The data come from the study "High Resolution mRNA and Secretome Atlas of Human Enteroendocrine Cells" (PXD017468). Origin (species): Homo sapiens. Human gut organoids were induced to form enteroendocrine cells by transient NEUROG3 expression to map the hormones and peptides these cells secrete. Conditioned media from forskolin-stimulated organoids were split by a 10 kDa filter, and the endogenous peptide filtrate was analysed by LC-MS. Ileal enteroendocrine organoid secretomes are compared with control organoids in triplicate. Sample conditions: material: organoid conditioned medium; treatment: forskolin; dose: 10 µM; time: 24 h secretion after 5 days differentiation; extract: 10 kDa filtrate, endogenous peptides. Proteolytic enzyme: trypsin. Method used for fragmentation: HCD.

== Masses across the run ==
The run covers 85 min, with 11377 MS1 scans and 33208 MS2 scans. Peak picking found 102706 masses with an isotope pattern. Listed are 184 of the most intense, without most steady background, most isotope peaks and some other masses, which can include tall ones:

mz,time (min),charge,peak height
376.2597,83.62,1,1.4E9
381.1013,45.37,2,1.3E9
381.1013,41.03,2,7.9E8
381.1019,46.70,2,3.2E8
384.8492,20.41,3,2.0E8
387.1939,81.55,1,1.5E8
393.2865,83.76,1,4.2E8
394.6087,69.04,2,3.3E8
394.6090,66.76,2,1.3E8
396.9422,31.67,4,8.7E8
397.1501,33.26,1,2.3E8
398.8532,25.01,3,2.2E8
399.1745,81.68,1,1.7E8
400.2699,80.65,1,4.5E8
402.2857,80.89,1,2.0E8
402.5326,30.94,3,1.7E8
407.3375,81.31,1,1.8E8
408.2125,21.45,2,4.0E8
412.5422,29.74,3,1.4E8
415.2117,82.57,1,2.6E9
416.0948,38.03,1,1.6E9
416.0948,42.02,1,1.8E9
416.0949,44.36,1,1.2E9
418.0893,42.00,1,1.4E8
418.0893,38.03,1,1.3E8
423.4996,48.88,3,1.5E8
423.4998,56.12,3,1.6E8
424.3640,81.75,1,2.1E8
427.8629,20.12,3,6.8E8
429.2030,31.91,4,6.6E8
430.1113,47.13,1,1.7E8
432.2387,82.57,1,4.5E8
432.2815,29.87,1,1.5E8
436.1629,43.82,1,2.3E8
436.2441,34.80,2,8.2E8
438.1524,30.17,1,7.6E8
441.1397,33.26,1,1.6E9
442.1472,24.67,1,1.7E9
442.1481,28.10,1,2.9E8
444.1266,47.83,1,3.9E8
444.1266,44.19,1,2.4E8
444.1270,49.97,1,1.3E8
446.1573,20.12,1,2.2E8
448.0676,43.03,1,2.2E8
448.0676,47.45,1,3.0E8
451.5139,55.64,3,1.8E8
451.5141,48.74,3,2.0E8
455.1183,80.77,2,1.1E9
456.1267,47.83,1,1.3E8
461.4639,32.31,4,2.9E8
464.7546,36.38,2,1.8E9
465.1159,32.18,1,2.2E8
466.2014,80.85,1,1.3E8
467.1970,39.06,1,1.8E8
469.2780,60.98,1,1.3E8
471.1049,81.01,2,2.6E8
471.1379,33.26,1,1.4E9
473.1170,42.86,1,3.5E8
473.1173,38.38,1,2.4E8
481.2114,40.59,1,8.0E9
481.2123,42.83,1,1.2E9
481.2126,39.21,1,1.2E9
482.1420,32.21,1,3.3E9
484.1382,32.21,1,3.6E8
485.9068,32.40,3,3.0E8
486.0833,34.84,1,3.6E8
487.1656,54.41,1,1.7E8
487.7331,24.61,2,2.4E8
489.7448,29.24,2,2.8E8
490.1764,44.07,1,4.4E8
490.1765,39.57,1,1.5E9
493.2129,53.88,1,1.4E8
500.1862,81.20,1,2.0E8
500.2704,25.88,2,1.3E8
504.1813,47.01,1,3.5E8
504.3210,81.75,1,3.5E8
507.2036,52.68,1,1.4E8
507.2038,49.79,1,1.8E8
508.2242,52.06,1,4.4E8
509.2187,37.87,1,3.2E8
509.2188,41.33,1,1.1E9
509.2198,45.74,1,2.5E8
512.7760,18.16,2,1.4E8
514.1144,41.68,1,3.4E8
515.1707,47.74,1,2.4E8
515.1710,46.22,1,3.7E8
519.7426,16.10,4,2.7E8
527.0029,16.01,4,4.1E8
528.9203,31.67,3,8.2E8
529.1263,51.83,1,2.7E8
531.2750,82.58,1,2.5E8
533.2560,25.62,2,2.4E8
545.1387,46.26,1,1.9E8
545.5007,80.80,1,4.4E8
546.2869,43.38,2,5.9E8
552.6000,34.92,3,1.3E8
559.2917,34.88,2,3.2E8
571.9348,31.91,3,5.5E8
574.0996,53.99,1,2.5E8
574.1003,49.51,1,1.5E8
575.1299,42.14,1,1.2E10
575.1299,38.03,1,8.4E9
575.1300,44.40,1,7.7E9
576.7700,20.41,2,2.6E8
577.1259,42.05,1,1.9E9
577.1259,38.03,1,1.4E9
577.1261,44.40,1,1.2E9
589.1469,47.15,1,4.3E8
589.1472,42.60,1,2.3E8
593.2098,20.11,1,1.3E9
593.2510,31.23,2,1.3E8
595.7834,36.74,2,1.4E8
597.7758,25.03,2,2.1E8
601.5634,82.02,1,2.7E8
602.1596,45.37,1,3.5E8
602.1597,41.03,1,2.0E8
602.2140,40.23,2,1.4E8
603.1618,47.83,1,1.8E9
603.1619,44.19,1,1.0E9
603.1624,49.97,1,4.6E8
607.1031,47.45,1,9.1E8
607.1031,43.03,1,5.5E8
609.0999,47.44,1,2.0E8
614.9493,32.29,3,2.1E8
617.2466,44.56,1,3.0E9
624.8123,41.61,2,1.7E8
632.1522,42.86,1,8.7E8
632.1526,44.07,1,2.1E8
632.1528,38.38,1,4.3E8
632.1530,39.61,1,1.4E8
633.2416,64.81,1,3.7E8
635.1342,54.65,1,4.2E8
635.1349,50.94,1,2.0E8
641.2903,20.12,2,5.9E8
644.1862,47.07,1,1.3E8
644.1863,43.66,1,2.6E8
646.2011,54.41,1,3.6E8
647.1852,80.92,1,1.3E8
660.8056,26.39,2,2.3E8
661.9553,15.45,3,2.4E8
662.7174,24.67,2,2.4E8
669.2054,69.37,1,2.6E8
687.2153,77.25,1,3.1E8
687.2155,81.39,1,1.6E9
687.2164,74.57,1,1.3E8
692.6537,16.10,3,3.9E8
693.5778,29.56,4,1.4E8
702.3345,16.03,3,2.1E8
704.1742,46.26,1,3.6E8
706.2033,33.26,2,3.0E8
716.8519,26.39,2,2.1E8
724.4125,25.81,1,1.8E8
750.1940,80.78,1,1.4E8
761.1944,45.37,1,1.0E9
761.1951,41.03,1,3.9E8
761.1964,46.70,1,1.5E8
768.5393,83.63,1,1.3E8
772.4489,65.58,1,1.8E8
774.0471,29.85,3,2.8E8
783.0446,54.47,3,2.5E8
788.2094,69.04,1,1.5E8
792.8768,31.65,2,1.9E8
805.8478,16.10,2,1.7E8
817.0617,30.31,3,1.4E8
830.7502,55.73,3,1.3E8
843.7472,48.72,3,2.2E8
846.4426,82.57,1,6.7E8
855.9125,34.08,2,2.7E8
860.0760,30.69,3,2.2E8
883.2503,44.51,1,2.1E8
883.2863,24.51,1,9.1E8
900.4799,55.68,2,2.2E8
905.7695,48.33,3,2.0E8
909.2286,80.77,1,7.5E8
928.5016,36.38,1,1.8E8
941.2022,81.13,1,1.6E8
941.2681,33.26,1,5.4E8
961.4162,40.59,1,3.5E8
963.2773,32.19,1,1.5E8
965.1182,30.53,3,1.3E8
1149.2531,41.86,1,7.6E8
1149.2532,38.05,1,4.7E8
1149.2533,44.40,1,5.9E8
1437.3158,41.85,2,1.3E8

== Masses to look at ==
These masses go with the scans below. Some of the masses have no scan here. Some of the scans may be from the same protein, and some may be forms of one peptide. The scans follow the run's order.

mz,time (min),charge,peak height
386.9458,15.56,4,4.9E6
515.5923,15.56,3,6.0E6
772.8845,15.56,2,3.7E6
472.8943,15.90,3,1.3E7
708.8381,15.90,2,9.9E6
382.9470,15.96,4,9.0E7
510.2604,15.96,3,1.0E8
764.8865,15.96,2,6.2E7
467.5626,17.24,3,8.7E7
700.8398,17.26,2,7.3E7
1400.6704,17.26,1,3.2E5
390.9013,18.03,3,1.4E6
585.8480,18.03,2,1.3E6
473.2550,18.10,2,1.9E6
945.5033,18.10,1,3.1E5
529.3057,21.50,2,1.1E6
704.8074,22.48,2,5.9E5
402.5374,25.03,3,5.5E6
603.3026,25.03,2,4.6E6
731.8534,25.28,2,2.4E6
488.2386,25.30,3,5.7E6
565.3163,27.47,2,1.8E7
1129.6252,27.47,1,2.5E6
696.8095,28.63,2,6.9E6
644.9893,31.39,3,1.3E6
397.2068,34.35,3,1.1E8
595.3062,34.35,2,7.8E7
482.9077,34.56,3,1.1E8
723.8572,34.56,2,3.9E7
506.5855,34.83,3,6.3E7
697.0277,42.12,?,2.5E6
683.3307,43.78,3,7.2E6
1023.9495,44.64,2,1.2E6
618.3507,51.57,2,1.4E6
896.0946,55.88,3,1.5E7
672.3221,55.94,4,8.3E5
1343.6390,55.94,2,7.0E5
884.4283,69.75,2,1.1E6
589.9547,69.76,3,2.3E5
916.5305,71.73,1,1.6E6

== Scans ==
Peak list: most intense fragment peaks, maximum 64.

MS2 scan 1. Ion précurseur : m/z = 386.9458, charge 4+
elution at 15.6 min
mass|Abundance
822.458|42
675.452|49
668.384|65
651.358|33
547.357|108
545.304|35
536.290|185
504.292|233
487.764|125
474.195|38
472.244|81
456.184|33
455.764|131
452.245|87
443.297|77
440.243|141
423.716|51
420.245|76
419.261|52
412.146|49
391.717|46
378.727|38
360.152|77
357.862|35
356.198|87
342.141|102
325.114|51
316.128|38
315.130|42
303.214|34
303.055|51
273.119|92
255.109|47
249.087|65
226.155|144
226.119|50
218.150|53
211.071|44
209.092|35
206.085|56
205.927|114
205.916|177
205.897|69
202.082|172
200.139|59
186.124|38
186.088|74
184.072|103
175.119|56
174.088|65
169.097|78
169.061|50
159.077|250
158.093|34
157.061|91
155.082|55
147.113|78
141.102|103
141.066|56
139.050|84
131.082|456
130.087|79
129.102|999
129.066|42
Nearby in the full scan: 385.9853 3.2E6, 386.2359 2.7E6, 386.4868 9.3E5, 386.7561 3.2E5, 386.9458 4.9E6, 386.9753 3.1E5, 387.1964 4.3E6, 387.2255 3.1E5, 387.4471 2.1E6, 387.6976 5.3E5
Ion assignments: 147.113 y1 +K, 303.214 y2 +R, 378.727 y6++, 452.245 y7++ +M[Oxidation], 487.764 y8++ +A, 536.290 y9++ +P, 357.862 y9+++, 159.077 b2 +SA, 273.119 b3 +N, 360.152 b4 +S, 474.195 b5 +N, 129.102 y1-H2O, 130.087 y1-NH3, 668.384 y5-NH3, 420.245 y7-CH4SO++, 455.764 y8-CH4SO++, 504.292 y9-CH4SO++, 141.066 b2-H2O, 255.109 b3-H2O, 342.141 b4-H2O, 456.184 b5-H2O, 131.082 a2, 316.128 internal NSN
Likeliest peptide: SANSNPAM[Oxidation]APRERK 0.99
Protein: Somatostatin (SST, P61278)

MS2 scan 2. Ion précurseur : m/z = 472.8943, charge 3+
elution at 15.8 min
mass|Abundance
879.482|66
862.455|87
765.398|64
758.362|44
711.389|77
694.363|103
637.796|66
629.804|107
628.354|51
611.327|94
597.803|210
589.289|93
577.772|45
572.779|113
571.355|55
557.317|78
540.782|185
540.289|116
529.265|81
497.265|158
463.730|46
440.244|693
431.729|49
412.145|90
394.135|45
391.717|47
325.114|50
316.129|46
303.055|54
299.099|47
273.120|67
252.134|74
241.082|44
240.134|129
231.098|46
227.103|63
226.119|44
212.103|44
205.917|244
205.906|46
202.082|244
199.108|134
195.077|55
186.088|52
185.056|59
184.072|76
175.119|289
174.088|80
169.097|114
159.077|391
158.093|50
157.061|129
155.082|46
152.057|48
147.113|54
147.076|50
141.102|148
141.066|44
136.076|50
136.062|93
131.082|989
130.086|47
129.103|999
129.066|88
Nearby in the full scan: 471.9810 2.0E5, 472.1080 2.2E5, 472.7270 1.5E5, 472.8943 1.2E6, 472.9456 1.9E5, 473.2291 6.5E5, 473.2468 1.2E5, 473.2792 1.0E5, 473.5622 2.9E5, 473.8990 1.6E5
Against scan 1, this peptide measures about 128.09 Da lighter. The peaks in common include that scan's b2 and b3. Shifted by that mass: that scan's y2 to 175.119 (y1 here).
Ion assignments: 175.119 y1 +R, 557.317 y4 +PRE, 628.354 y5 +A, 529.265 y9++, 572.779 y10++ +S, 629.804 y11++ +N, 159.077 b2 +SA, 273.120 b3 +N, 158.093 y1-NH3, 540.289 y4-NH3, 611.327 y5-NH3, 711.389 y6-CH4SO, 758.362 y6-NH3, 879.482 y8-CH4SO, 463.730 y8-NH3++, 497.265 y9-CH4SO++, 540.782 y10-CH4SO++, 597.803 y11-CH4SO++, 141.066 b2-H2O, 131.082 a2, 316.129 internal NSN
Likeliest peptide: SANSNPAM[Oxidation]APRER 0.98
Protein: Somatostatin (SST, P61278)

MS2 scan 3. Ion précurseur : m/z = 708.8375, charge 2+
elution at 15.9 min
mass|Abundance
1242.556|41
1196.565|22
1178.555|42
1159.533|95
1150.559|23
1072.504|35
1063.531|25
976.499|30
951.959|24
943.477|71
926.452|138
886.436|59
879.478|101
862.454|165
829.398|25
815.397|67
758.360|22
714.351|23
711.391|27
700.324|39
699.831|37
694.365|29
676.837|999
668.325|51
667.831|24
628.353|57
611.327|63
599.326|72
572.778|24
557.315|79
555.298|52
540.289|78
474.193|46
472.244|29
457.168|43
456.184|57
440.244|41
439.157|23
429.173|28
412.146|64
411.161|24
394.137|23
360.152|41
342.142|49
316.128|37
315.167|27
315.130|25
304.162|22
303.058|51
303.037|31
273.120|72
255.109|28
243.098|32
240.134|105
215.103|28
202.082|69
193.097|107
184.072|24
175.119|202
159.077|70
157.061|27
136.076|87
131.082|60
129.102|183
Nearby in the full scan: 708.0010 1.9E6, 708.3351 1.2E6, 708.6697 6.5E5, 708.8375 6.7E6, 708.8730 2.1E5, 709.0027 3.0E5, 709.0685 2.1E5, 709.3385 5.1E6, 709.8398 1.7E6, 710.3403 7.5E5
The same neutral mass as scan 2, at another charge and at about the same time. Recurring here: that scan's b2, b3, y1, y4, y5 and y10++.
Ion assignments: 175.119 y1 +R, 304.162 y2 +E, 557.315 y4 +PR, 628.353 y5 +A, 943.477 y8 +PAM[Oxidation], 472.244 y8++, 572.778 y10++ +SN, 159.077 b2 +SA, 273.120 b3 +N, 360.152 b4 +S, 474.193 b5 +N, 1242.556 b12, 540.289 y4-NH3, 611.327 y5-NH3, 711.391 y6-CH4SO, 758.360 y6-NH3, 829.398 y7-NH3, 879.478 y8-CH4SO, 926.452 y8-NH3, 440.244 y8-CH4SO++, 255.109 b3-H2O, 342.142 b4-H2O, 456.184 b5-H2O, 457.168 b5-NH3, 1178.555 b12-CH4SO, 131.082 a2, 676.837 precursor-CH4SO++, 699.831 precursor-H2O++, 700.324 precursor-NH3++, 316.128 internal NSN
Likeliest peptide: SANSNPAM[Oxidation]APRER 0.99
Protein: Somatostatin (SST, P61278)

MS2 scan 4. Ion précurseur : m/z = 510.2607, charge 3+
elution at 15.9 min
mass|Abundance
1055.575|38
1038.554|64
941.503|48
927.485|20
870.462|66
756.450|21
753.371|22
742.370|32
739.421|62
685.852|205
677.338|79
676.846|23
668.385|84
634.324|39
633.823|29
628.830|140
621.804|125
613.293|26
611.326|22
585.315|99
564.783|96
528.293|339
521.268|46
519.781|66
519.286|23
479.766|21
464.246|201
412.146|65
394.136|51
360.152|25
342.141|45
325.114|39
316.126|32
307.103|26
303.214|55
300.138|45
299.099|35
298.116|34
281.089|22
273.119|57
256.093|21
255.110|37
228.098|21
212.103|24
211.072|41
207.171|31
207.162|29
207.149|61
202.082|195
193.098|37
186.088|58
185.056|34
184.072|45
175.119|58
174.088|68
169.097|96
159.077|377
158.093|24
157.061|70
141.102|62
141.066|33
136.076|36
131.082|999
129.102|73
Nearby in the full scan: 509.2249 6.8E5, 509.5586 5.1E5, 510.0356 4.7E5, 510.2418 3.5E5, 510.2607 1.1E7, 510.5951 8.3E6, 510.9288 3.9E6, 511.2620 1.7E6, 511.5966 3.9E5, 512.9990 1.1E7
Against scan 1, the neutral mass is about 15.99 Da lighter. The peaks in common include that scan's b2, b3, b4 and y2. Shifted by that mass, divided by the ion's charge: that scan's y8++ to 479.766, y9++ to 528.293.
Ion assignments: 303.214 y2 +RK, 756.450 y6, 479.766 y8++ +AM, 1055.575 y9 +P, 528.293 y9++, 585.315 y10++ +N, 628.830 y11++ +S, 685.852 y12++ +N, 159.077 b2 +SA, 273.119 b3 +N, 360.152 b4 +S, 129.102 y1-H2O, 668.385 y5-NH3, 739.421 y6-NH3, 870.462 y7-NH3, 941.503 y8-NH3, 1038.554 y9-NH3, 519.286 y9-H2O++, 519.781 y9-NH3++, 676.846 y12-H2O++, 677.338 y12-NH3++, 141.066 b2-H2O, 255.110 b3-H2O, 256.093 b3-NH3, 342.141 b4-H2O, 131.082 a2, 141.102 internal PA-CO, 158.093 internal AN-CO, 169.097 internal PA, 174.088 internal NS-CO, 184.072 internal NS-H2O, 186.088 internal AN, 202.082 internal NS, 212.103 internal NP, 298.116 internal NSN-H2O, 300.138 internal PAM, 316.126 internal NSN
Likeliest peptide: SANSNPAMAPRERK 0.99
Protein: Somatostatin (SST, P61278)

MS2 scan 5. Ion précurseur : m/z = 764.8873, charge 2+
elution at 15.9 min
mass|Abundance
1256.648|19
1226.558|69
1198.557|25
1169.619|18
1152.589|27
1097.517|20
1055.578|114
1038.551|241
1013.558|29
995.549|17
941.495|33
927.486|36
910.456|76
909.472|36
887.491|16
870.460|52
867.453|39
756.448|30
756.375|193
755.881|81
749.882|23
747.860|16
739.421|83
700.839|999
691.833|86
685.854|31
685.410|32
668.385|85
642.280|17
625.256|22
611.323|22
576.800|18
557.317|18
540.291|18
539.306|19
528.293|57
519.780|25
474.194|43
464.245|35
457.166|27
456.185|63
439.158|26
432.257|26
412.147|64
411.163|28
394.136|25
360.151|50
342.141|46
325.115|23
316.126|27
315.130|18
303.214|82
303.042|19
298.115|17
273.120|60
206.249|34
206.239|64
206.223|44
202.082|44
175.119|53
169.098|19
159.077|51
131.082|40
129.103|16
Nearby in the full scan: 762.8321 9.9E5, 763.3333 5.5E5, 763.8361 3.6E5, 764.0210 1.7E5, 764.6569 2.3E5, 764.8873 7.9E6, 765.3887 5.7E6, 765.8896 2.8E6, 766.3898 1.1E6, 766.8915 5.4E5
Same neutral mass as scan 4, at another charge and at about the same time. Recurring here: that scan's b2, b3, b4, y2, y6, y9, y9++ and y12++.
Ion assignments: 303.214 y2 +RK, 432.257 y3 +E, 685.410 y5 +PR, 756.448 y6 +A, 887.491 y7 +M, 1055.578 y9 +PA, 528.293 y9++, 1169.619 y10 +N, 1256.648 y11 +S, 685.854 y12++ +N, 159.077 b2 +SA, 273.120 b3 +N, 360.151 b4 +S, 474.194 b5 +N, 642.280 b7 +PA, 1097.517 b11, 1226.558 b12 +E, 691.833 b13++ +R, 129.103 y1-H2O, 668.385 y5-NH3, 739.421 y6-NH3, 870.460 y7-NH3, 941.495 y8-NH3, 1038.551 y9-NH3, 519.780 y9-NH3++, 1152.589 y10-NH3, 576.800 y10-NH3++, 342.141 b4-H2O, 456.185 b5-H2O, 457.166 b5-NH3, 625.256 b7-NH3, 131.082 a2, 1198.557 a12, 755.881 precursor-H2O++, 756.375 precursor-NH3++, 169.098 internal PA, 202.082 internal NS, 298.115 internal NSN-H2O, 316.126 internal NSN, 539.306 internal PRER
Likeliest peptide: SANSNPAMAPRERK 0.99
Protein: Somatostatin (SST, P61278)

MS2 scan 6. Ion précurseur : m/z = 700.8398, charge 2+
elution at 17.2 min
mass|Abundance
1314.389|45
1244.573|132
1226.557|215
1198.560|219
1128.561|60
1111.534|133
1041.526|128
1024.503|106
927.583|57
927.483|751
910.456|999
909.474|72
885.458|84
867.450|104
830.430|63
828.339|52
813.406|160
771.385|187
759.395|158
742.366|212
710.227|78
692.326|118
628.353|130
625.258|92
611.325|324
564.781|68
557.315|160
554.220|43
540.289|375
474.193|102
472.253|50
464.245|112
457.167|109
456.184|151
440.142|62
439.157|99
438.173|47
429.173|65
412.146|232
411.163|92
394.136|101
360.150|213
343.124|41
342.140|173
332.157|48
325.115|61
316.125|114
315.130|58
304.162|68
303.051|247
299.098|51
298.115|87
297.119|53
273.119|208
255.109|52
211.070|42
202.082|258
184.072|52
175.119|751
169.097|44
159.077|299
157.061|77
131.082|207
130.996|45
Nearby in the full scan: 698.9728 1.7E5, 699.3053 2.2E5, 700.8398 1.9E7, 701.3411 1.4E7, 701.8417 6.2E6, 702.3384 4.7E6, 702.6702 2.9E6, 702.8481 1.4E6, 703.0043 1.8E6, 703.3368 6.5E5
Relative to scan 3, this peptide measures about 16.00 Da lighter. Recurring here: scan 3's b2, b3, b4, b5, y1, y2, y4 and y5. Shifted by that mass, divided by the ion's charge: scan 3's b12 to 1226.557, y8 to 927.483, y8++ to 464.245, y10++ to 564.781.
Ion assignments: 175.119 y1 +R, 304.162 y2 +E, 557.315 y4 +PR, 628.353 y5 +A, 759.395 y6 +M, 830.430 y7 +A, 927.483 y8 +P, 464.245 y8++, 1041.526 y9 +N, 1128.561 y10 +S, 564.781 y10++, 159.077 b2 +SA, 273.119 b3 +N, 360.150 b4 +S, 474.193 b5 +N, 1226.557 b12, 540.289 y4-NH3, 611.325 y5-NH3, 742.366 y6-NH3, 813.406 y7-NH3, 909.474 y8-H2O, 910.456 y8-NH3, 1024.503 y9-NH3, 1111.534 y10-NH3, 255.109 b3-H2O, 342.140 b4-H2O, 343.124 b4-NH3, 456.184 b5-H2O, 457.167 b5-NH3, 554.220 b6-NH3, 625.258 b7-NH3, 131.082 a2, 332.157 a4, 1198.560 a12, 692.326 precursor-NH3++, 169.097 internal PA, 184.072 internal NS-H2O, 202.082 internal NS, 298.115 internal NSN-H2O, 316.125 internal NSN
Likeliest peptide: SANSNPAMAPRER 0.99
Protein: Somatostatin (SST, P61278)

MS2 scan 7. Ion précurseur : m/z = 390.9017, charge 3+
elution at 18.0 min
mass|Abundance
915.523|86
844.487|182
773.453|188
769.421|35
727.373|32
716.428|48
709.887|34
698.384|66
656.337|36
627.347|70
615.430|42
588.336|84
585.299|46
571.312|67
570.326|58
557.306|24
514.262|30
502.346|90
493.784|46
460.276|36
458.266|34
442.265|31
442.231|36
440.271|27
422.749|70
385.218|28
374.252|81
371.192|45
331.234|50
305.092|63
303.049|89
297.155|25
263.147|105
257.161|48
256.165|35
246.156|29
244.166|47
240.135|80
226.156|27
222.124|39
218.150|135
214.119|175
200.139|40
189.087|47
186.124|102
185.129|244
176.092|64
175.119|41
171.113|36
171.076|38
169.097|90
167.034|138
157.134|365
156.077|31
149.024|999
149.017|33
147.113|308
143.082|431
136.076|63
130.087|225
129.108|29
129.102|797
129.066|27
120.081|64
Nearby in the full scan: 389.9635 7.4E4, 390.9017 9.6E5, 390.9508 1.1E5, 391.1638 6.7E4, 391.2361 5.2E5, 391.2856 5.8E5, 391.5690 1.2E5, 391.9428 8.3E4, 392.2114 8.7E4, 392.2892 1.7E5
Ion assignments: 147.113 y1 +K, 218.150 y2 +A, 331.234 y3 +L, 460.276 y4 +E, 588.336 y5 +Q, 716.428 y6 +K, 773.453 y7 +G, 844.487 y8 +A, 422.749 y8++, 915.523 y9 +A, 458.266 y9++, 493.784 y10++ +A, 185.129 b2 +LA, 256.165 b3 +A, 129.102 y1-H2O, 130.087 y1-NH3, 200.139 y2-H2O, 442.265 y4-H2O, 570.326 y5-H2O, 571.312 y5-NH3, 157.134 a2, 214.119 internal AAA, 257.161 internal AGK, 371.192 internal QEL, 385.218 internal AGKQ, 442.231 internal QELA
Likeliest peptide: LAAAAGKQELAK 0.99
Protein: Somatostatin (SST, P61278)

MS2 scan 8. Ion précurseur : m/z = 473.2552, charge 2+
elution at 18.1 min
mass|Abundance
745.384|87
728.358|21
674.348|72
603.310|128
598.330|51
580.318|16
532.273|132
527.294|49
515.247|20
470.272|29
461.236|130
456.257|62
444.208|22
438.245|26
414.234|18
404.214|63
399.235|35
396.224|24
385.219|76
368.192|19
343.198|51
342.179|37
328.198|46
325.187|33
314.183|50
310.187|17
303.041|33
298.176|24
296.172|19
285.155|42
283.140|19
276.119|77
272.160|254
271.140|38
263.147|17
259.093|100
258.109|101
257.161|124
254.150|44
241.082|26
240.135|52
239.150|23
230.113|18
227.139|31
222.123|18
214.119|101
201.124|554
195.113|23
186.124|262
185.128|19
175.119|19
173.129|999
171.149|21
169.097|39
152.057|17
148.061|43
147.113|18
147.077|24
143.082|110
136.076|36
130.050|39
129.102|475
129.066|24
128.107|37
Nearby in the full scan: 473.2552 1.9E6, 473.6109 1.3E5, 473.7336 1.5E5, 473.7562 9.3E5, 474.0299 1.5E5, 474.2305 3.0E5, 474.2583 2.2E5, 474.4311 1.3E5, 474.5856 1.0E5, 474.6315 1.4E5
Ion assignments: 148.061 y1 +E, 276.119 y2 +Q, 404.214 y3 +K, 461.236 y4 +G, 532.273 y5 +A, 603.310 y6 +A, 674.348 y7 +A, 745.384 y8 +A, 201.124 b2 +SL, 272.160 b3 +A, 343.198 b4 +A, 414.234 b5 +A, 130.050 y1-H2O, 258.109 y2-H2O, 259.093 y2-NH3, 444.208 y4-NH3, 515.247 y5-NH3, 728.358 y8-NH3, 254.150 b3-H2O, 325.187 b4-H2O, 396.224 b5-H2O, 173.129 a2, 129.066 internal AG, 143.082 internal AA, 185.128 internal LA, 186.124 internal GK, 214.119 internal AAA, 257.161 internal KQ, 271.140 internal AAAG, 285.155 internal AAAA, 314.183 internal GKQ, 328.198 internal AAGK, 385.219 internal AGKQ
Likeliest peptide: SLAAAAGKQE 0.99
Protein: Somatostatin (SST, P61278)

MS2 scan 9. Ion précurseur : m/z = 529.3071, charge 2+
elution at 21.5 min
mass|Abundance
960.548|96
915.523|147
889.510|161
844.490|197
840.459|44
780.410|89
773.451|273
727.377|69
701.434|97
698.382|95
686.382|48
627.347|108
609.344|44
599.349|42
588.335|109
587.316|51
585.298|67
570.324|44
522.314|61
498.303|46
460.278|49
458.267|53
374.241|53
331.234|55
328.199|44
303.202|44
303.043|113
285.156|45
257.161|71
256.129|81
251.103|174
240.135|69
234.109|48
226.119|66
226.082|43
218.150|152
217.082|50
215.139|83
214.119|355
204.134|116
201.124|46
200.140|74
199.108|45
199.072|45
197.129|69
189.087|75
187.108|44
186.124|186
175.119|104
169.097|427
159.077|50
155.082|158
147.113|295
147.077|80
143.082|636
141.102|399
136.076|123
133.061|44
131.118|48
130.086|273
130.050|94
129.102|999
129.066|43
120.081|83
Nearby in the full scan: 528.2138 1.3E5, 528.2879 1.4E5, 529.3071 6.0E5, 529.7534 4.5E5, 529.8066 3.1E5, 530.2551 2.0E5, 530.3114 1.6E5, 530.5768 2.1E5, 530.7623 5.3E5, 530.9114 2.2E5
Compared with scan 7, the neutral mass is about 113.08 Da lighter. The peaks in common include that scan's y2, y3, y4, y5, y7, y8, y9 and y9++. Moved by the same mass: scan 7's b3 to 143.082 (b2 here).
Ion assignments: 147.113 y1 +K, 218.150 y2 +A, 331.234 y3 +L, 460.278 y4 +E, 588.335 y5 +Q, 773.451 y7 +GK, 844.490 y8 +A, 915.523 y9 +A, 458.267 y9++, 143.082 b2 +AA, 214.119 b3 +A, 285.156 b4 +A, 727.377 b8, 840.459 b9 +L, 129.102 y1-H2O, 130.086 y1-NH3, 200.140 y2-H2O, 201.124 y2-NH3, 570.324 y5-H2O, 186.124 a3, 257.161 a4, 328.199 internal AAGK
Likeliest peptide: AAAAGKQELAK 0.99
Protein: Somatostatin (SST, P61278)

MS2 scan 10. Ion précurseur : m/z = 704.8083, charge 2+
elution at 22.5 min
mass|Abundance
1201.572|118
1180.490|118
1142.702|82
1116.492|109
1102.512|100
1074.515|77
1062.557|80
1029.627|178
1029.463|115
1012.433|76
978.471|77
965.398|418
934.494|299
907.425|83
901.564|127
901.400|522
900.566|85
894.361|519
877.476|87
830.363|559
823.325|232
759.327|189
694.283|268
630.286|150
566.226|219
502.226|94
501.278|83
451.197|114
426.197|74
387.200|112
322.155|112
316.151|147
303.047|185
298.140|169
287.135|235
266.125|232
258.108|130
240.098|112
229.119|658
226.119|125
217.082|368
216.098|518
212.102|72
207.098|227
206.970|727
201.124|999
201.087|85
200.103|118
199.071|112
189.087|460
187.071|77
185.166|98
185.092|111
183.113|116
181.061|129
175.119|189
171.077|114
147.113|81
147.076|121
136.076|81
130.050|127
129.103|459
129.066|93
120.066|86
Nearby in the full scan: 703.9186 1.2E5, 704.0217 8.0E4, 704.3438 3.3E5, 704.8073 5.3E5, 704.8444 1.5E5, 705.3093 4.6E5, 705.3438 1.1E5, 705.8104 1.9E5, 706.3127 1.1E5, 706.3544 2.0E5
Ion assignments: 175.119 y1 +R, 322.155 y2 +M[Oxidation], 451.197 y3 +E, 566.226 y4 +D, 694.283 y5 +Q, 823.325 y6 +E, 894.361 y7 +A, 965.398 y8 +A, 1180.490 y10 +SQ, 229.119 b2 +DL, 316.151 b3 +S, 387.200 y3-CH4SO, 502.226 y4-CH4SO, 630.286 y5-CH4SO, 759.327 y6-CH4SO, 830.363 y7-CH4SO, 901.400 y8-CH4SO, 1029.463 y9-CH4SO, 1116.492 y10-CH4SO, 298.140 b3-H2O, 426.197 b4-H2O, 201.124 a2, 287.135 internal SQA
Likeliest peptide: DLSQAAEQDEM[Oxidation]R 0.99
Protein: Somatostatin (SST, P61278)

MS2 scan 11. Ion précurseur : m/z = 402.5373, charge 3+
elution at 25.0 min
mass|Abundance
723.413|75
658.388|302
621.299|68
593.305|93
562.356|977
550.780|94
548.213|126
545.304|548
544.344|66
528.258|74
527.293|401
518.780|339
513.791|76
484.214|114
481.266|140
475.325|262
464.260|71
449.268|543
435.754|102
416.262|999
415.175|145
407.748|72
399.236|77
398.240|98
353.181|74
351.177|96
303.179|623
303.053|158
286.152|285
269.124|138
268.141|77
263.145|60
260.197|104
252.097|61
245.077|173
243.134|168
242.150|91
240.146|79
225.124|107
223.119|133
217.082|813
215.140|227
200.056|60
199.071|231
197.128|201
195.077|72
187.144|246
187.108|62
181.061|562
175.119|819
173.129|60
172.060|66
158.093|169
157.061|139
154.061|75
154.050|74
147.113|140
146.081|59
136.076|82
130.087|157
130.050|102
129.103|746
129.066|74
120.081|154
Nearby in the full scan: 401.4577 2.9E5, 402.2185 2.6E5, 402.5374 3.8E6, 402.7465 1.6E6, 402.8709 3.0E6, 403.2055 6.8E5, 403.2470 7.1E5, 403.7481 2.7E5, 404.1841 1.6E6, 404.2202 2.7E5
Ion assignments: 175.119 y1 +R, 303.179 y2 +Q, 416.262 y3 +L, 545.304 y4 +E, 658.388 y5 +L, 407.748 y6++ +R, 481.266 y7++ +M[Oxidation], 245.077 b2 +DE, 548.213 b4 +M[Oxidation]R, 158.093 y1-NH3, 286.152 y2-NH3, 399.236 y3-NH3, 527.293 y4-H2O, 449.268 y7-CH4SO++, 484.214 b4-CH4SO, 217.082 a2, 215.140 internal LE-CO, 225.124 internal LE-H2O, 242.150 internal LQ, 243.134 internal LE
Likeliest peptide: DEM[Oxidation]RLELQR 0.99
Protein: Somatostatin (SST, P61278)

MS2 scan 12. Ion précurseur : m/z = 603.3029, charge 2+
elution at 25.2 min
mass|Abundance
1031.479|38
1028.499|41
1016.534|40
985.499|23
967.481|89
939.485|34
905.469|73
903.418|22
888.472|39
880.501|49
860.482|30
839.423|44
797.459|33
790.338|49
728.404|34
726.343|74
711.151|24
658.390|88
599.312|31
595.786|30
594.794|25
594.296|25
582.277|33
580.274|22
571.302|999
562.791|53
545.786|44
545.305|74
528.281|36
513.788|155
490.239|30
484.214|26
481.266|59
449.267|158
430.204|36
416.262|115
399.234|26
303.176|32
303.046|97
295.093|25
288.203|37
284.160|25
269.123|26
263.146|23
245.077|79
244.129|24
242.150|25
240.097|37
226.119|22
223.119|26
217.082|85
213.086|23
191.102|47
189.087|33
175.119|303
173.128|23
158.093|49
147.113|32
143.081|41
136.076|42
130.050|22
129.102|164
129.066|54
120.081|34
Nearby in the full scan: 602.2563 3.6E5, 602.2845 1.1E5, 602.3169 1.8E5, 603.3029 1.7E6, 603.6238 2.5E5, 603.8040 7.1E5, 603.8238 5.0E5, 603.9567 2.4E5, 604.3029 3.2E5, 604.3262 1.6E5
Same neutral mass as scan 11, in a different charge state and at about the same time. Recurring here: scan 11's b2, y1, y2, y3, y4, y5 and y7++.
Ion assignments: 175.119 y1 +R, 303.176 y2 +Q, 416.262 y3 +L, 545.305 y4 +E, 658.390 y5 +L, 481.266 y7++ +M[Oxidation]R, 545.786 y8++ +E, 245.077 b2 +DE, 790.338 b6, 903.418 b7 +L, 1031.479 b8 +Q, 158.093 y1-NH3, 399.234 y3-NH3, 528.281 y4-NH3, 797.459 y6-NH3, 449.267 y7-CH4SO++, 513.788 y8-CH4SO++, 484.214 b4-CH4SO, 726.343 b6-CH4SO, 839.423 b7-CH4SO, 967.481 b8-CH4SO, 217.082 a2, 571.302 precursor-CH4SO++, 594.296 precursor-H2O++, 594.794 precursor-NH3++
Likeliest peptide: DEM[Oxidation]RLELQR 0.99
Protein: Somatostatin (SST, P61278)

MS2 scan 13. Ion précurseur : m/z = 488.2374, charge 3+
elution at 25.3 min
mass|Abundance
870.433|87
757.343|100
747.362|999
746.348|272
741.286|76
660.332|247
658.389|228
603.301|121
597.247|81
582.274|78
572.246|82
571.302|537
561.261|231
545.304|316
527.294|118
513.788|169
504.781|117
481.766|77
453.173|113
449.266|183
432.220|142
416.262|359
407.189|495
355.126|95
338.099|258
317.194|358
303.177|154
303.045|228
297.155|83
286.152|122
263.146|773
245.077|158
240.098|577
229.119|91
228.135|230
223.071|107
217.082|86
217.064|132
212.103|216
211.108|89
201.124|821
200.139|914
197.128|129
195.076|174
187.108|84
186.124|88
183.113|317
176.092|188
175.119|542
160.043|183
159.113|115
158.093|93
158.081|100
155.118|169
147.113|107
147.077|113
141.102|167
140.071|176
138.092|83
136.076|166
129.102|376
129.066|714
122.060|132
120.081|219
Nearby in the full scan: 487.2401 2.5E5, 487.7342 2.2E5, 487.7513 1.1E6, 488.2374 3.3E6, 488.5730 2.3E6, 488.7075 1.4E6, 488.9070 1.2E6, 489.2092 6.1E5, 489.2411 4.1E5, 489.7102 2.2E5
Compared with scan 12, the neutral mass is about 257.10 Da heavier. Shared peaks include that scan's y1, y2, y3, y4 and y5.
Ion assignments: 175.119 y1 +R, 303.177 y2 +Q, 416.262 y3 +L, 545.304 y4 +E, 658.389 y5 +L, 603.301 y9++, 158.093 y1-NH3, 286.152 y2-NH3, 527.294 y4-H2O, 571.302 y9-CH4SO++, 240.098 b2-H2O, 355.126 b3-H2O
Likeliest peptide: EQDEM[Oxidation]RLELQR 0.99
Protein: Somatostatin (SST, P61278)

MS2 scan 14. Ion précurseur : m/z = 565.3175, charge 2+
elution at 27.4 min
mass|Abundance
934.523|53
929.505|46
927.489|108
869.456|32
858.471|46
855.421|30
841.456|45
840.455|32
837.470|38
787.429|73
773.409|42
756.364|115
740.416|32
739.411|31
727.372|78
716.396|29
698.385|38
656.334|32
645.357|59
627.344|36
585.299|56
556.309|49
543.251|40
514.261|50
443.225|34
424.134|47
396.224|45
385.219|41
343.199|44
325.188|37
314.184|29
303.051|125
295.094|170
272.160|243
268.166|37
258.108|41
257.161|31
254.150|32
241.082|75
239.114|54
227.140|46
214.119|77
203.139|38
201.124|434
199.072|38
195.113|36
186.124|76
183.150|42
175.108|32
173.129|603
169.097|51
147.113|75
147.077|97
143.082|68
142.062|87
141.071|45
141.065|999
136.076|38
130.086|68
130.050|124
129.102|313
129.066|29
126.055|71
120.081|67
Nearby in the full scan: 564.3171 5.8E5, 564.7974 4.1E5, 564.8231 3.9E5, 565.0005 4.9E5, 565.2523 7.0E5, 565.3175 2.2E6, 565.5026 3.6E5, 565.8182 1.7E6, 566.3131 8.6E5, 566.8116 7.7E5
Compared with scan 8, the neutral mass is about 184.12 Da heavier. The peaks in common include that scan's b2, b3 and b4. Moved by the same mass: scan 8's y4 to 645.357 (y6 here), y5 to 716.396 (y7 here), y6 to 787.429 (y8 here), y7 to 858.471 (y9 here), y8 to 929.505 (y10 here).
Ion assignments: 203.139 y2 +LA, 645.357 y6, 716.396 y7 +A, 787.429 y8 +A, 858.471 y9 +A, 929.505 y10 +A, 201.124 b2 +SL, 272.160 b3 +A, 343.199 b4 +A, 927.489 b10, 627.344 y6-H2O, 698.385 y7-H2O, 840.455 y9-H2O, 254.150 b3-H2O, 325.188 b4-H2O, 396.224 b5-H2O, 173.129 a2, 556.309 precursor-H2O++, 214.119 internal AAA, 257.161 internal AGK, 314.184 internal GKQ, 385.219 internal AGKQ, 443.225 internal GKQE
Likeliest peptide: SLAAAAGKQELA 0.99
Protein: Somatostatin (SST, P61278)

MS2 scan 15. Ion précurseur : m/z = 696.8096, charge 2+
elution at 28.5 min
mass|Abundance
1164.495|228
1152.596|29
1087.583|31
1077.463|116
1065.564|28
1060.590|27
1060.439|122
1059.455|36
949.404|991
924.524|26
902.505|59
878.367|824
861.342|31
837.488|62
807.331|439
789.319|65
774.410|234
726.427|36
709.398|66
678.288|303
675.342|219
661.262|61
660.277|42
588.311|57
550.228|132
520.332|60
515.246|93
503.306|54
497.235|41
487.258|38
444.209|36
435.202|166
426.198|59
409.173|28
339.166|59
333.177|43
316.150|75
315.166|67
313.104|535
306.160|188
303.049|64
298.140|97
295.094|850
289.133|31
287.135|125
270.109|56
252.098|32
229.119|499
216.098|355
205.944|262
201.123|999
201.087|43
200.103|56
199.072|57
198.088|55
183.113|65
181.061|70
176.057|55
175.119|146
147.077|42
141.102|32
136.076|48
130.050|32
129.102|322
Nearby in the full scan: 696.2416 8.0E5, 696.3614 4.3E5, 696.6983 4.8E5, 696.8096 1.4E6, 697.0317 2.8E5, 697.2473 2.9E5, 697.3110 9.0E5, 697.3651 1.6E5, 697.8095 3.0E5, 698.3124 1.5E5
Against scan 10, this peptide measures about 16.00 Da lighter. Shared peaks include scan 10's b2, b3 and y1. Moved by the same mass: scan 10's y2 to 306.160, y3 to 435.202, y4 to 550.228, y5 to 678.288, y6 to 807.331.
Ion assignments: 175.119 y1 +R, 306.160 y2 +M, 435.202 y3 +E, 550.228 y4 +D, 678.288 y5 +Q, 807.331 y6 +E, 878.367 y7 +A, 949.404 y8 +A, 1077.463 y9 +Q, 1164.495 y10 +S, 229.119 b2 +DL, 316.150 b3 +S, 444.209 b4 +Q, 515.246 b5 +A, 289.133 y2-NH3, 660.277 y5-H2O, 661.262 y5-NH3, 789.319 y6-H2O, 861.342 y7-NH3, 1059.455 y9-H2O, 1060.439 y9-NH3, 298.140 b3-H2O, 426.198 b4-H2O, 497.235 b5-H2O, 201.123 a2, 198.088 internal SQ-H2O, 200.103 internal QA, 201.087 internal AE, 216.098 internal SQ, 287.135 internal SQA
Likeliest peptide: DLSQAAEQDEMR 0.99
Protein: Somatostatin (SST, P61278)

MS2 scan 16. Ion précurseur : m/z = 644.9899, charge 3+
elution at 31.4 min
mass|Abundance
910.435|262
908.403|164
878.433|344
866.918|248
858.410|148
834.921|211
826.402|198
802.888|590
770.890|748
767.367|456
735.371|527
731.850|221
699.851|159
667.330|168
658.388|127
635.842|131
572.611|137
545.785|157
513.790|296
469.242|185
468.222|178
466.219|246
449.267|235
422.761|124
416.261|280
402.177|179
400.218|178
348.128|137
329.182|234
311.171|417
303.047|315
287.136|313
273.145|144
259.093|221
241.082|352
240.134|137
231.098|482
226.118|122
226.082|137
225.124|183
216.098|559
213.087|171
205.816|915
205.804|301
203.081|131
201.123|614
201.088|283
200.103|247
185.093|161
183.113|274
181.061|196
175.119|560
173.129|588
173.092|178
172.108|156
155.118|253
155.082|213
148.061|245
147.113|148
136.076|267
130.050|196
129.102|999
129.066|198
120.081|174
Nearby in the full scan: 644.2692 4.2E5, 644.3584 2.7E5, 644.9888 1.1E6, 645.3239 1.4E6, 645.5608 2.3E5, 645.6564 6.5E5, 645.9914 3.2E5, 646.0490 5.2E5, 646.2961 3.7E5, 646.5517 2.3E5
Compared with scan 13, the neutral mass is about 470.26 Da heavier. Shared peaks include scan 13's y1, y3 and y5.
Ion assignments: 175.119 y1 +R, 416.261 y3 +LQ, 658.388 y5 +LE, 545.785 y8++ +EM[Oxidation]R, 667.330 y10++ +QD, 731.850 y11++ +E, 767.367 y12++ +A, 802.888 y13++ +A, 866.918 y14++ +Q, 910.435 y15++ +S, 201.123 b2 +LS, 329.182 b3 +Q, 400.218 b4 +A, 513.790 y8-CH4SO++, 699.851 y11-CH4SO++, 735.371 y12-CH4SO++, 770.890 y13-CH4SO++, 834.921 y14-CH4SO++, 858.410 y14-NH3++, 878.433 y15-CH4SO++, 183.113 b2-H2O, 311.171 b3-H2O, 173.129 a2, 287.136 internal SQA
Likeliest peptide: LSQAAEQDEM[Oxidation]RLELQR 0.99
Protein: Somatostatin (SST, P61278)

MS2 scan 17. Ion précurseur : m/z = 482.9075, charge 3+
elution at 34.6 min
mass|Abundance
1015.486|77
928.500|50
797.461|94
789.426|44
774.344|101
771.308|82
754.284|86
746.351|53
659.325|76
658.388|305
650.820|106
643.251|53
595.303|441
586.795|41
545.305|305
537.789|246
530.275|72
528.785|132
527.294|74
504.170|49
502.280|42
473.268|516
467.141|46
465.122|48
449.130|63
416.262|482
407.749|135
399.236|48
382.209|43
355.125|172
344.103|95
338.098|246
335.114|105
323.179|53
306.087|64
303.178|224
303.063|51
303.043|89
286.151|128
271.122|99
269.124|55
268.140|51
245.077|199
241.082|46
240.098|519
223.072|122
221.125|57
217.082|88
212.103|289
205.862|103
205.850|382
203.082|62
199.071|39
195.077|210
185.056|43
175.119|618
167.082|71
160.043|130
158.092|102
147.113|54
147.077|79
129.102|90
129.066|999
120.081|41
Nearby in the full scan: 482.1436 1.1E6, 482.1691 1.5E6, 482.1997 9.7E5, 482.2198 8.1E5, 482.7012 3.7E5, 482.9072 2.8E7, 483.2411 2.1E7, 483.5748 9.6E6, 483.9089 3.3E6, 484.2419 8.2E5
Against scan 13, the neutral mass is about 15.99 Da lighter. Recurring here: scan 13's y1, y2, y3, y4 and y5. Moved by the same mass, divided by the ion's charge: scan 13's y9++ to 595.303.
Ion assignments: 175.119 y1 +R, 303.178 y2 +Q, 416.262 y3 +L, 545.305 y4 +E, 658.388 y5 +L, 407.749 y6++ +R, 473.268 y7++ +M, 537.789 y8++ +E, 595.303 y9++ +D, 158.092 y1-NH3, 286.151 y2-NH3, 399.236 y3-NH3, 527.294 y4-H2O, 797.461 y6-NH3, 928.500 y7-NH3, 528.785 y8-H2O++, 586.795 y9-NH3++, 650.820 y10-NH3++, 240.098 b2-H2O, 241.082 b2-NH3, 355.125 b3-H2O, 771.308 b6-H2O, 217.082 internal DE-CO, 245.077 internal DE, 530.275 internal EMRL
Likeliest peptide: EQDEMRLELQR 0.99
Protein: Somatostatin (SST, P61278)

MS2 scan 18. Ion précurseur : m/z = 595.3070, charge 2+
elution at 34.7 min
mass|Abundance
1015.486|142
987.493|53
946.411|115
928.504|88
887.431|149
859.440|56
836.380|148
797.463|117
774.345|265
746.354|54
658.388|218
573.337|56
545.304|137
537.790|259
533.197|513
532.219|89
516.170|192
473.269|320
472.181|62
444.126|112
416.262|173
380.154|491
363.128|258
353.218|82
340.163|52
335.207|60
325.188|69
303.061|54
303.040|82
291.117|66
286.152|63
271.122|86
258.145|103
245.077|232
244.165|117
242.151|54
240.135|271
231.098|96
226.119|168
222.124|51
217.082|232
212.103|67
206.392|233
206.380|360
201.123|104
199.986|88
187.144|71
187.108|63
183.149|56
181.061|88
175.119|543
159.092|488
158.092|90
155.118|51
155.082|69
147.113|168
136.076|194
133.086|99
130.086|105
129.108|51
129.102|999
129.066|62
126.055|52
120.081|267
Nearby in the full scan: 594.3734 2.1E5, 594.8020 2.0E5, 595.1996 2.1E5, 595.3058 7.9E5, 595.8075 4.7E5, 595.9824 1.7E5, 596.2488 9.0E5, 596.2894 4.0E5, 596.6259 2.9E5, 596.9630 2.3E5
Against scan 11, the neutral mass is about 15.99 Da lighter. The peaks in common include that scan's b2, y1, y3, y4 and y5. Shifted by that mass, divided by the ion's charge: that scan's b4 to 532.219, y7++ to 473.269.
Ion assignments: 175.119 y1 +R, 416.262 y3 +LQ, 545.304 y4 +E, 658.388 y5 +L, 473.269 y7++ +MR, 537.790 y8++ +E, 245.077 b2 +DE, 532.219 b4 +MR, 774.345 b6 +LE, 887.431 b7 +L, 1015.486 b8 +Q, 158.092 y1-NH3, 286.152 y2-NH3, 797.463 y6-NH3, 928.504 y7-NH3, 217.082 a2, 746.354 a6, 859.440 a7, 987.493 a8
Likeliest peptide: DEMRLELQR 0.99
Protein: Somatostatin (SST, P61278)

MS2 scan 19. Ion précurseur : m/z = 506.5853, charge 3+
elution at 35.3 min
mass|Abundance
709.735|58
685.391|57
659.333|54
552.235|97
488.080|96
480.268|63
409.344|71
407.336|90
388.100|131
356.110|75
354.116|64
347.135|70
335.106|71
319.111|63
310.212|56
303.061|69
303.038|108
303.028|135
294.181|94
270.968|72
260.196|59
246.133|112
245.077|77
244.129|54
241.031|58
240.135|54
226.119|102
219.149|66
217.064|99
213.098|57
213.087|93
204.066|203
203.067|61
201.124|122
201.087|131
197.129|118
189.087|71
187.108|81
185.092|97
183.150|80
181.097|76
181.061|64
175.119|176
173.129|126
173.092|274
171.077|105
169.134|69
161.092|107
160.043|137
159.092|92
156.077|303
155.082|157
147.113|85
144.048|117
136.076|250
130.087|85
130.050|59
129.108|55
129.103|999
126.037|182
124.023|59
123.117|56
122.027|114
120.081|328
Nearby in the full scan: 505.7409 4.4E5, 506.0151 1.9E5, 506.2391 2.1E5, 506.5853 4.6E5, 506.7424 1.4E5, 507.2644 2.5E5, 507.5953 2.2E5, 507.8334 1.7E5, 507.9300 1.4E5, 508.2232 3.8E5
Ion assignments: 175.119 y1 +R, 659.333 y10++, 201.087 b2 +AE, 173.092 a2
Likeliest peptide: AEQDEMRLELQR 0.30 / something else 0.70
Protein: Somatostatin (SST, P61278), if the peptide is right

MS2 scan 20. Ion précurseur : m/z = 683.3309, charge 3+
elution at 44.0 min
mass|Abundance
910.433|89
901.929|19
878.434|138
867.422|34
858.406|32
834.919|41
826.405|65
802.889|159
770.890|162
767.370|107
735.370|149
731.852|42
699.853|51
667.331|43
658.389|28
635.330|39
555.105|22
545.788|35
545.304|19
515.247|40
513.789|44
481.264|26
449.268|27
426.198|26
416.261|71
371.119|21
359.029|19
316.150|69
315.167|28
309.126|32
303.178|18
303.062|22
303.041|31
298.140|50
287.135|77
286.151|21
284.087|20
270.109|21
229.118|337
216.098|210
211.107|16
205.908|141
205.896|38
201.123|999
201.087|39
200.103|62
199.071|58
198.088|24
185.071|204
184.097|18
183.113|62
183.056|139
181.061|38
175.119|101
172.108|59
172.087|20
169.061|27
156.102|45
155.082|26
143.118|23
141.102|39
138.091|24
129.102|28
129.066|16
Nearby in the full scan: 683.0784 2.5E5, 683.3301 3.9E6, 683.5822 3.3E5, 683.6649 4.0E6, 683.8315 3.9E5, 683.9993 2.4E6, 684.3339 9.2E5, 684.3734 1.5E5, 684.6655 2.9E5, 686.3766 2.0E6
Compared with scan 16, this peptide measures about 115.02 Da heavier. The peaks in common include scan 16's y3, y5, y8++, y10++, y11++, y12++, y13++ and y15++. Shifted by that mass: scan 16's b2 to 316.150 (b3 here), b4 to 515.247 (b5 here).
Ion assignments: 175.119 y1 +R, 303.178 y2 +Q, 416.261 y3 +L, 545.304 y4 +E, 658.389 y5 +L, 481.264 y7++ +M[Oxidation]R, 545.788 y8++ +E, 667.331 y10++ +QD, 731.852 y11++ +E, 767.370 y12++ +A, 802.889 y13++ +A, 910.433 y15++ +SQ, 229.118 b2 +DL, 316.150 b3 +S, 515.247 b5 +QA, 286.151 y2-NH3, 449.268 y7-CH4SO++, 513.789 y8-CH4SO++, 635.330 y10-CH4SO++, 699.853 y11-CH4SO++, 735.370 y12-CH4SO++, 770.890 y13-CH4SO++, 858.406 y14-NH3++, 878.434 y15-CH4SO++, 901.929 y15-NH3++, 211.107 b2-H2O, 298.140 b3-H2O, 426.198 b4-H2O, 201.123 a2, 172.108 internal QA-CO, 198.088 internal SQ-H2O, 200.103 internal QA, 201.087 internal AE, 216.098 internal SQ, 287.135 internal SQA
Likeliest peptide: DLSQAAEQDEM[Oxidation]RLELQR 0.99
Protein: Somatostatin (SST, P61278)

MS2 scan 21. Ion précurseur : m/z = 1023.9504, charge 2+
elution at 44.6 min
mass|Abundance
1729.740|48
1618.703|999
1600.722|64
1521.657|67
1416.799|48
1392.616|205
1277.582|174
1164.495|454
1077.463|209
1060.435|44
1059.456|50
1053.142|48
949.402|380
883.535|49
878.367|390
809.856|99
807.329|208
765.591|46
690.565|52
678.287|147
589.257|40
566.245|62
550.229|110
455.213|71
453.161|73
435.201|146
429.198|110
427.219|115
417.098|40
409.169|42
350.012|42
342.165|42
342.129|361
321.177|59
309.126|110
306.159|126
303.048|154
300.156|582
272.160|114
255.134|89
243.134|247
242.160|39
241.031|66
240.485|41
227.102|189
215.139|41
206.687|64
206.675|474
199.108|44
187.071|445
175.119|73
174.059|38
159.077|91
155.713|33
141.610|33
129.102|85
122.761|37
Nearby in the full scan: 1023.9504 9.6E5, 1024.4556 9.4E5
Compared with scan 15, the neutral mass is about 654.28 Da heavier. Recurring here: scan 15's y3, y4, y5, y6, y7, y8, y9 and y10.
Ion assignments: 175.119 y1 +R, 306.159 y2 +M, 435.201 y3 +E, 550.229 y4 +D, 678.287 y5 +Q, 807.329 y6 +E, 878.367 y7 +A, 949.402 y8 +A, 1077.463 y9 +Q, 1164.495 y10 +S, 1277.582 y11 +L, 1392.616 y12 +D, 1521.657 y13 +E, 1618.703 y14 +P, 809.856 y14++, 187.071 b2 +DA, 300.156 b3 +L, 429.198 b4 +E, 1059.456 y9-H2O, 1060.435 y9-NH3, 1729.740 y15-H2O, 159.077 a2, 272.160 a3, 199.108 internal EP-CO, 215.139 internal LE-CO, 227.102 internal EP, 243.134 internal LE, 342.129 internal PED, 455.213 internal PEDL
Likeliest peptide: DALEPEDLSQAAEQDEMR 0.99
Protein: Somatostatin (SST, P61278)

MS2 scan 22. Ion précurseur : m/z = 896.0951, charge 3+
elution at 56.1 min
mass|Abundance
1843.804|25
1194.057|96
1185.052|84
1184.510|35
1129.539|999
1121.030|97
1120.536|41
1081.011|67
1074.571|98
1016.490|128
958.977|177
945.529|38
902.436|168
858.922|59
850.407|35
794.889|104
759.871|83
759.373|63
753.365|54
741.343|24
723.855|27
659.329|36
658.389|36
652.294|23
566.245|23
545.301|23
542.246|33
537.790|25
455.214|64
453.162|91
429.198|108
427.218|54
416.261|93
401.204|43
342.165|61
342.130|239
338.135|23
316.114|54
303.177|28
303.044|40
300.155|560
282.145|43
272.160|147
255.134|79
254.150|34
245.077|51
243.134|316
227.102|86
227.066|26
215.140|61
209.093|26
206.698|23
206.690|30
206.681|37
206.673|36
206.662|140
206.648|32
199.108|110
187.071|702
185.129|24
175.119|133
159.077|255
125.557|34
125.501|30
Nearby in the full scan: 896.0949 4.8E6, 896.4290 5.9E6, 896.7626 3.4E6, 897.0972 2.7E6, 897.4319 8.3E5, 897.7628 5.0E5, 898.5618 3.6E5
Against scan 21, the neutral mass is about 639.38 Da heavier. Shared peaks include scan 21's b2, b3, b4 and y1. Moved by the same mass, divided by the ion's charge: scan 21's y2 to 945.529 (y7 here), y3 to 1074.571 (y8 here), y14++ to 1129.539 (y19++ here).
Ion assignments: 175.119 y1 +R, 303.177 y2 +Q, 416.261 y3 +L, 545.301 y4 +E, 658.389 y5 +L, 945.529 y7 +MR, 1074.571 y8 +E, 537.790 y8++, 659.329 y10++ +QD, 723.855 y11++ +E, 759.373 y12++ +A, 794.889 y13++ +A, 858.922 y14++ +Q, 902.436 y15++ +S, 958.977 y16++ +L, 1016.490 y17++ +D, 1081.011 y18++ +E, 1129.539 y19++ +P, 1194.057 y20++ +E, 187.071 b2 +DA, 300.155 b3 +L, 429.198 b4 +E, 850.407 y14-NH3++, 1120.536 y19-H2O++, 1121.030 y19-NH3++, 1185.052 y20-H2O++, 282.145 b3-H2O, 159.077 a2, 272.160 a3, 401.204 a4, 185.129 internal AL, 199.108 internal EP-CO, 209.093 internal EP-H2O, 215.140 internal LE-CO, 227.066 internal ED-H2O, 227.102 internal EP, 243.134 internal LE, 245.077 internal ED, 342.130 internal PED, 455.214 internal PEDL, 542.246 internal PEDLS, 759.871 y12++ iso1
Likeliest peptide: DALEPEDLSQAAEQDEMRLELQR 0.99
Protein: Somatostatin (SST, P61278)

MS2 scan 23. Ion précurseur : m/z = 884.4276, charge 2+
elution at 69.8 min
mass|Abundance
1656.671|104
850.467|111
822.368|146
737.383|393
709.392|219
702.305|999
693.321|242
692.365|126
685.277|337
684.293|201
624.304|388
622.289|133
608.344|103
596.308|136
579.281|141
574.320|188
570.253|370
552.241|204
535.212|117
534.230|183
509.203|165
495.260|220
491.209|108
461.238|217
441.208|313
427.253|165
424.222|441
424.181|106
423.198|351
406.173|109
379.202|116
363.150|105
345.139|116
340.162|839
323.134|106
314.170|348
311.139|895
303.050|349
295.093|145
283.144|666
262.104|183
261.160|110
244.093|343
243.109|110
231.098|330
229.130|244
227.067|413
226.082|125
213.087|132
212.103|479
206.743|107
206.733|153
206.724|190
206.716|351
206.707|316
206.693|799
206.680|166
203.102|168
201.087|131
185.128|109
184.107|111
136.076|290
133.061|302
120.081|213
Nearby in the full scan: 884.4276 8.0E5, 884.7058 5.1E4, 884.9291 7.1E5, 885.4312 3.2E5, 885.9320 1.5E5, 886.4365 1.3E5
Ion assignments: 133.061 y1 +N, 262.104 y2 +E, 363.150 y3 +T, 491.209 y4 +Q, 702.305 y6 +PN, 311.139 b2 +YF, 424.222 b3 +L, 495.260 b4 +A, 624.304 b5 +E, 737.383 b6 +L, 850.467 b7 +L, 244.093 y2-H2O, 345.139 y3-H2O, 684.293 y6-H2O, 685.277 y6-NH3, 283.144 a2, 596.308 a5, 709.392 a6, 314.170 internal LAE, 340.162 internal PNQ, 427.253 internal LAEL, 441.208 internal PNQT, 461.238 internal FLAE, 570.253 internal PNQTE, 120.081 F immonium, 136.076 Y immonium
Likeliest peptide: YFLAELLSEPNQTEN 0.99
Protein: Somatostatin (SST, P61278)

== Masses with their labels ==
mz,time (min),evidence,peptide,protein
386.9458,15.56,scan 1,SANSNPAM[Oxidation]APRERK,SST
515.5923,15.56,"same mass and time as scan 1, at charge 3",SANSNPAM[Oxidation]APRERK,SST
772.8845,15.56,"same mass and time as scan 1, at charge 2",SANSNPAM[Oxidation]APRERK,SST
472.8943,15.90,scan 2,SANSNPAM[Oxidation]APRER,SST
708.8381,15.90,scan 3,SANSNPAM[Oxidation]APRER,SST
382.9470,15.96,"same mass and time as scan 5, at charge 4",SANSNPAMAPRERK,SST
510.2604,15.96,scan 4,SANSNPAMAPRERK,SST
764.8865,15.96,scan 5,SANSNPAMAPRERK,SST
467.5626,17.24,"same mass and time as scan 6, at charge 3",SANSNPAMAPRER,SST
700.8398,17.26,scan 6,SANSNPAMAPRER,SST
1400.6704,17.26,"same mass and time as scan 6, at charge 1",SANSNPAMAPRER,SST
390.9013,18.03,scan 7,LAAAAGKQELAK,SST
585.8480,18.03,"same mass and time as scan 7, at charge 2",LAAAAGKQELAK,SST
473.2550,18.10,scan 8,SLAAAAGKQE,SST
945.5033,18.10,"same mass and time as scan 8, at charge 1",SLAAAAGKQE,SST
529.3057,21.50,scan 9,AAAAGKQELAK,SST
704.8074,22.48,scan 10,DLSQAAEQDEM[Oxidation]R,SST
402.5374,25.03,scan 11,DEM[Oxidation]RLELQR,SST
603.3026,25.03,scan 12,DEM[Oxidation]RLELQR,SST
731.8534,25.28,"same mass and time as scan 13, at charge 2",EQDEM[Oxidation]RLELQR,SST
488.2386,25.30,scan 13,EQDEM[Oxidation]RLELQR,SST
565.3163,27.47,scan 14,SLAAAAGKQELA,SST
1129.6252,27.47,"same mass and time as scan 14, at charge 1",SLAAAAGKQELA,SST
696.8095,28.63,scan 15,DLSQAAEQDEMR,SST
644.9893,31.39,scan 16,LSQAAEQDEM[Oxidation]RLELQR,SST
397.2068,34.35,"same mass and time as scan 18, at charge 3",DEMRLELQR,SST
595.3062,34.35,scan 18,DEMRLELQR,SST
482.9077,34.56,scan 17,EQDEMRLELQR,SST
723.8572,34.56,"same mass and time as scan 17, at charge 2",EQDEMRLELQR,SST
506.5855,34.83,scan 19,AEQDEMRLELQR (only a guess),"SST, if the peptide is right"
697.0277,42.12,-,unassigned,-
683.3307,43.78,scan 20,DLSQAAEQDEM[Oxidation]RLELQR,SST
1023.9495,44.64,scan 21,DALEPEDLSQAAEQDEMR,SST
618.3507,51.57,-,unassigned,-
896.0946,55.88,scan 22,DALEPEDLSQAAEQDEMRLELQR,SST
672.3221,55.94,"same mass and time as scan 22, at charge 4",DALEPEDLSQAAEQDEMRLELQR,SST
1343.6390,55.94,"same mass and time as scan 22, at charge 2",DALEPEDLSQAAEQDEMRLELQR,SST
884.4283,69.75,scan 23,YFLAELLSEPNQTEN,SST
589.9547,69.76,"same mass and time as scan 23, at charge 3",YFLAELLSEPNQTEN,SST
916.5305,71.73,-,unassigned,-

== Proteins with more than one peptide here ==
- Scans 1, 2, 3, 4, 5, 6, 7, 8, 9, 10, 11, 12, 13, 14, 15, 16, 17, 18, 20, 21, 22 and 23: 14 peptides of Somatostatin (SST, P61278). These scans cover residues 38-102 of its 116 residues. Scan 19 may belong here too.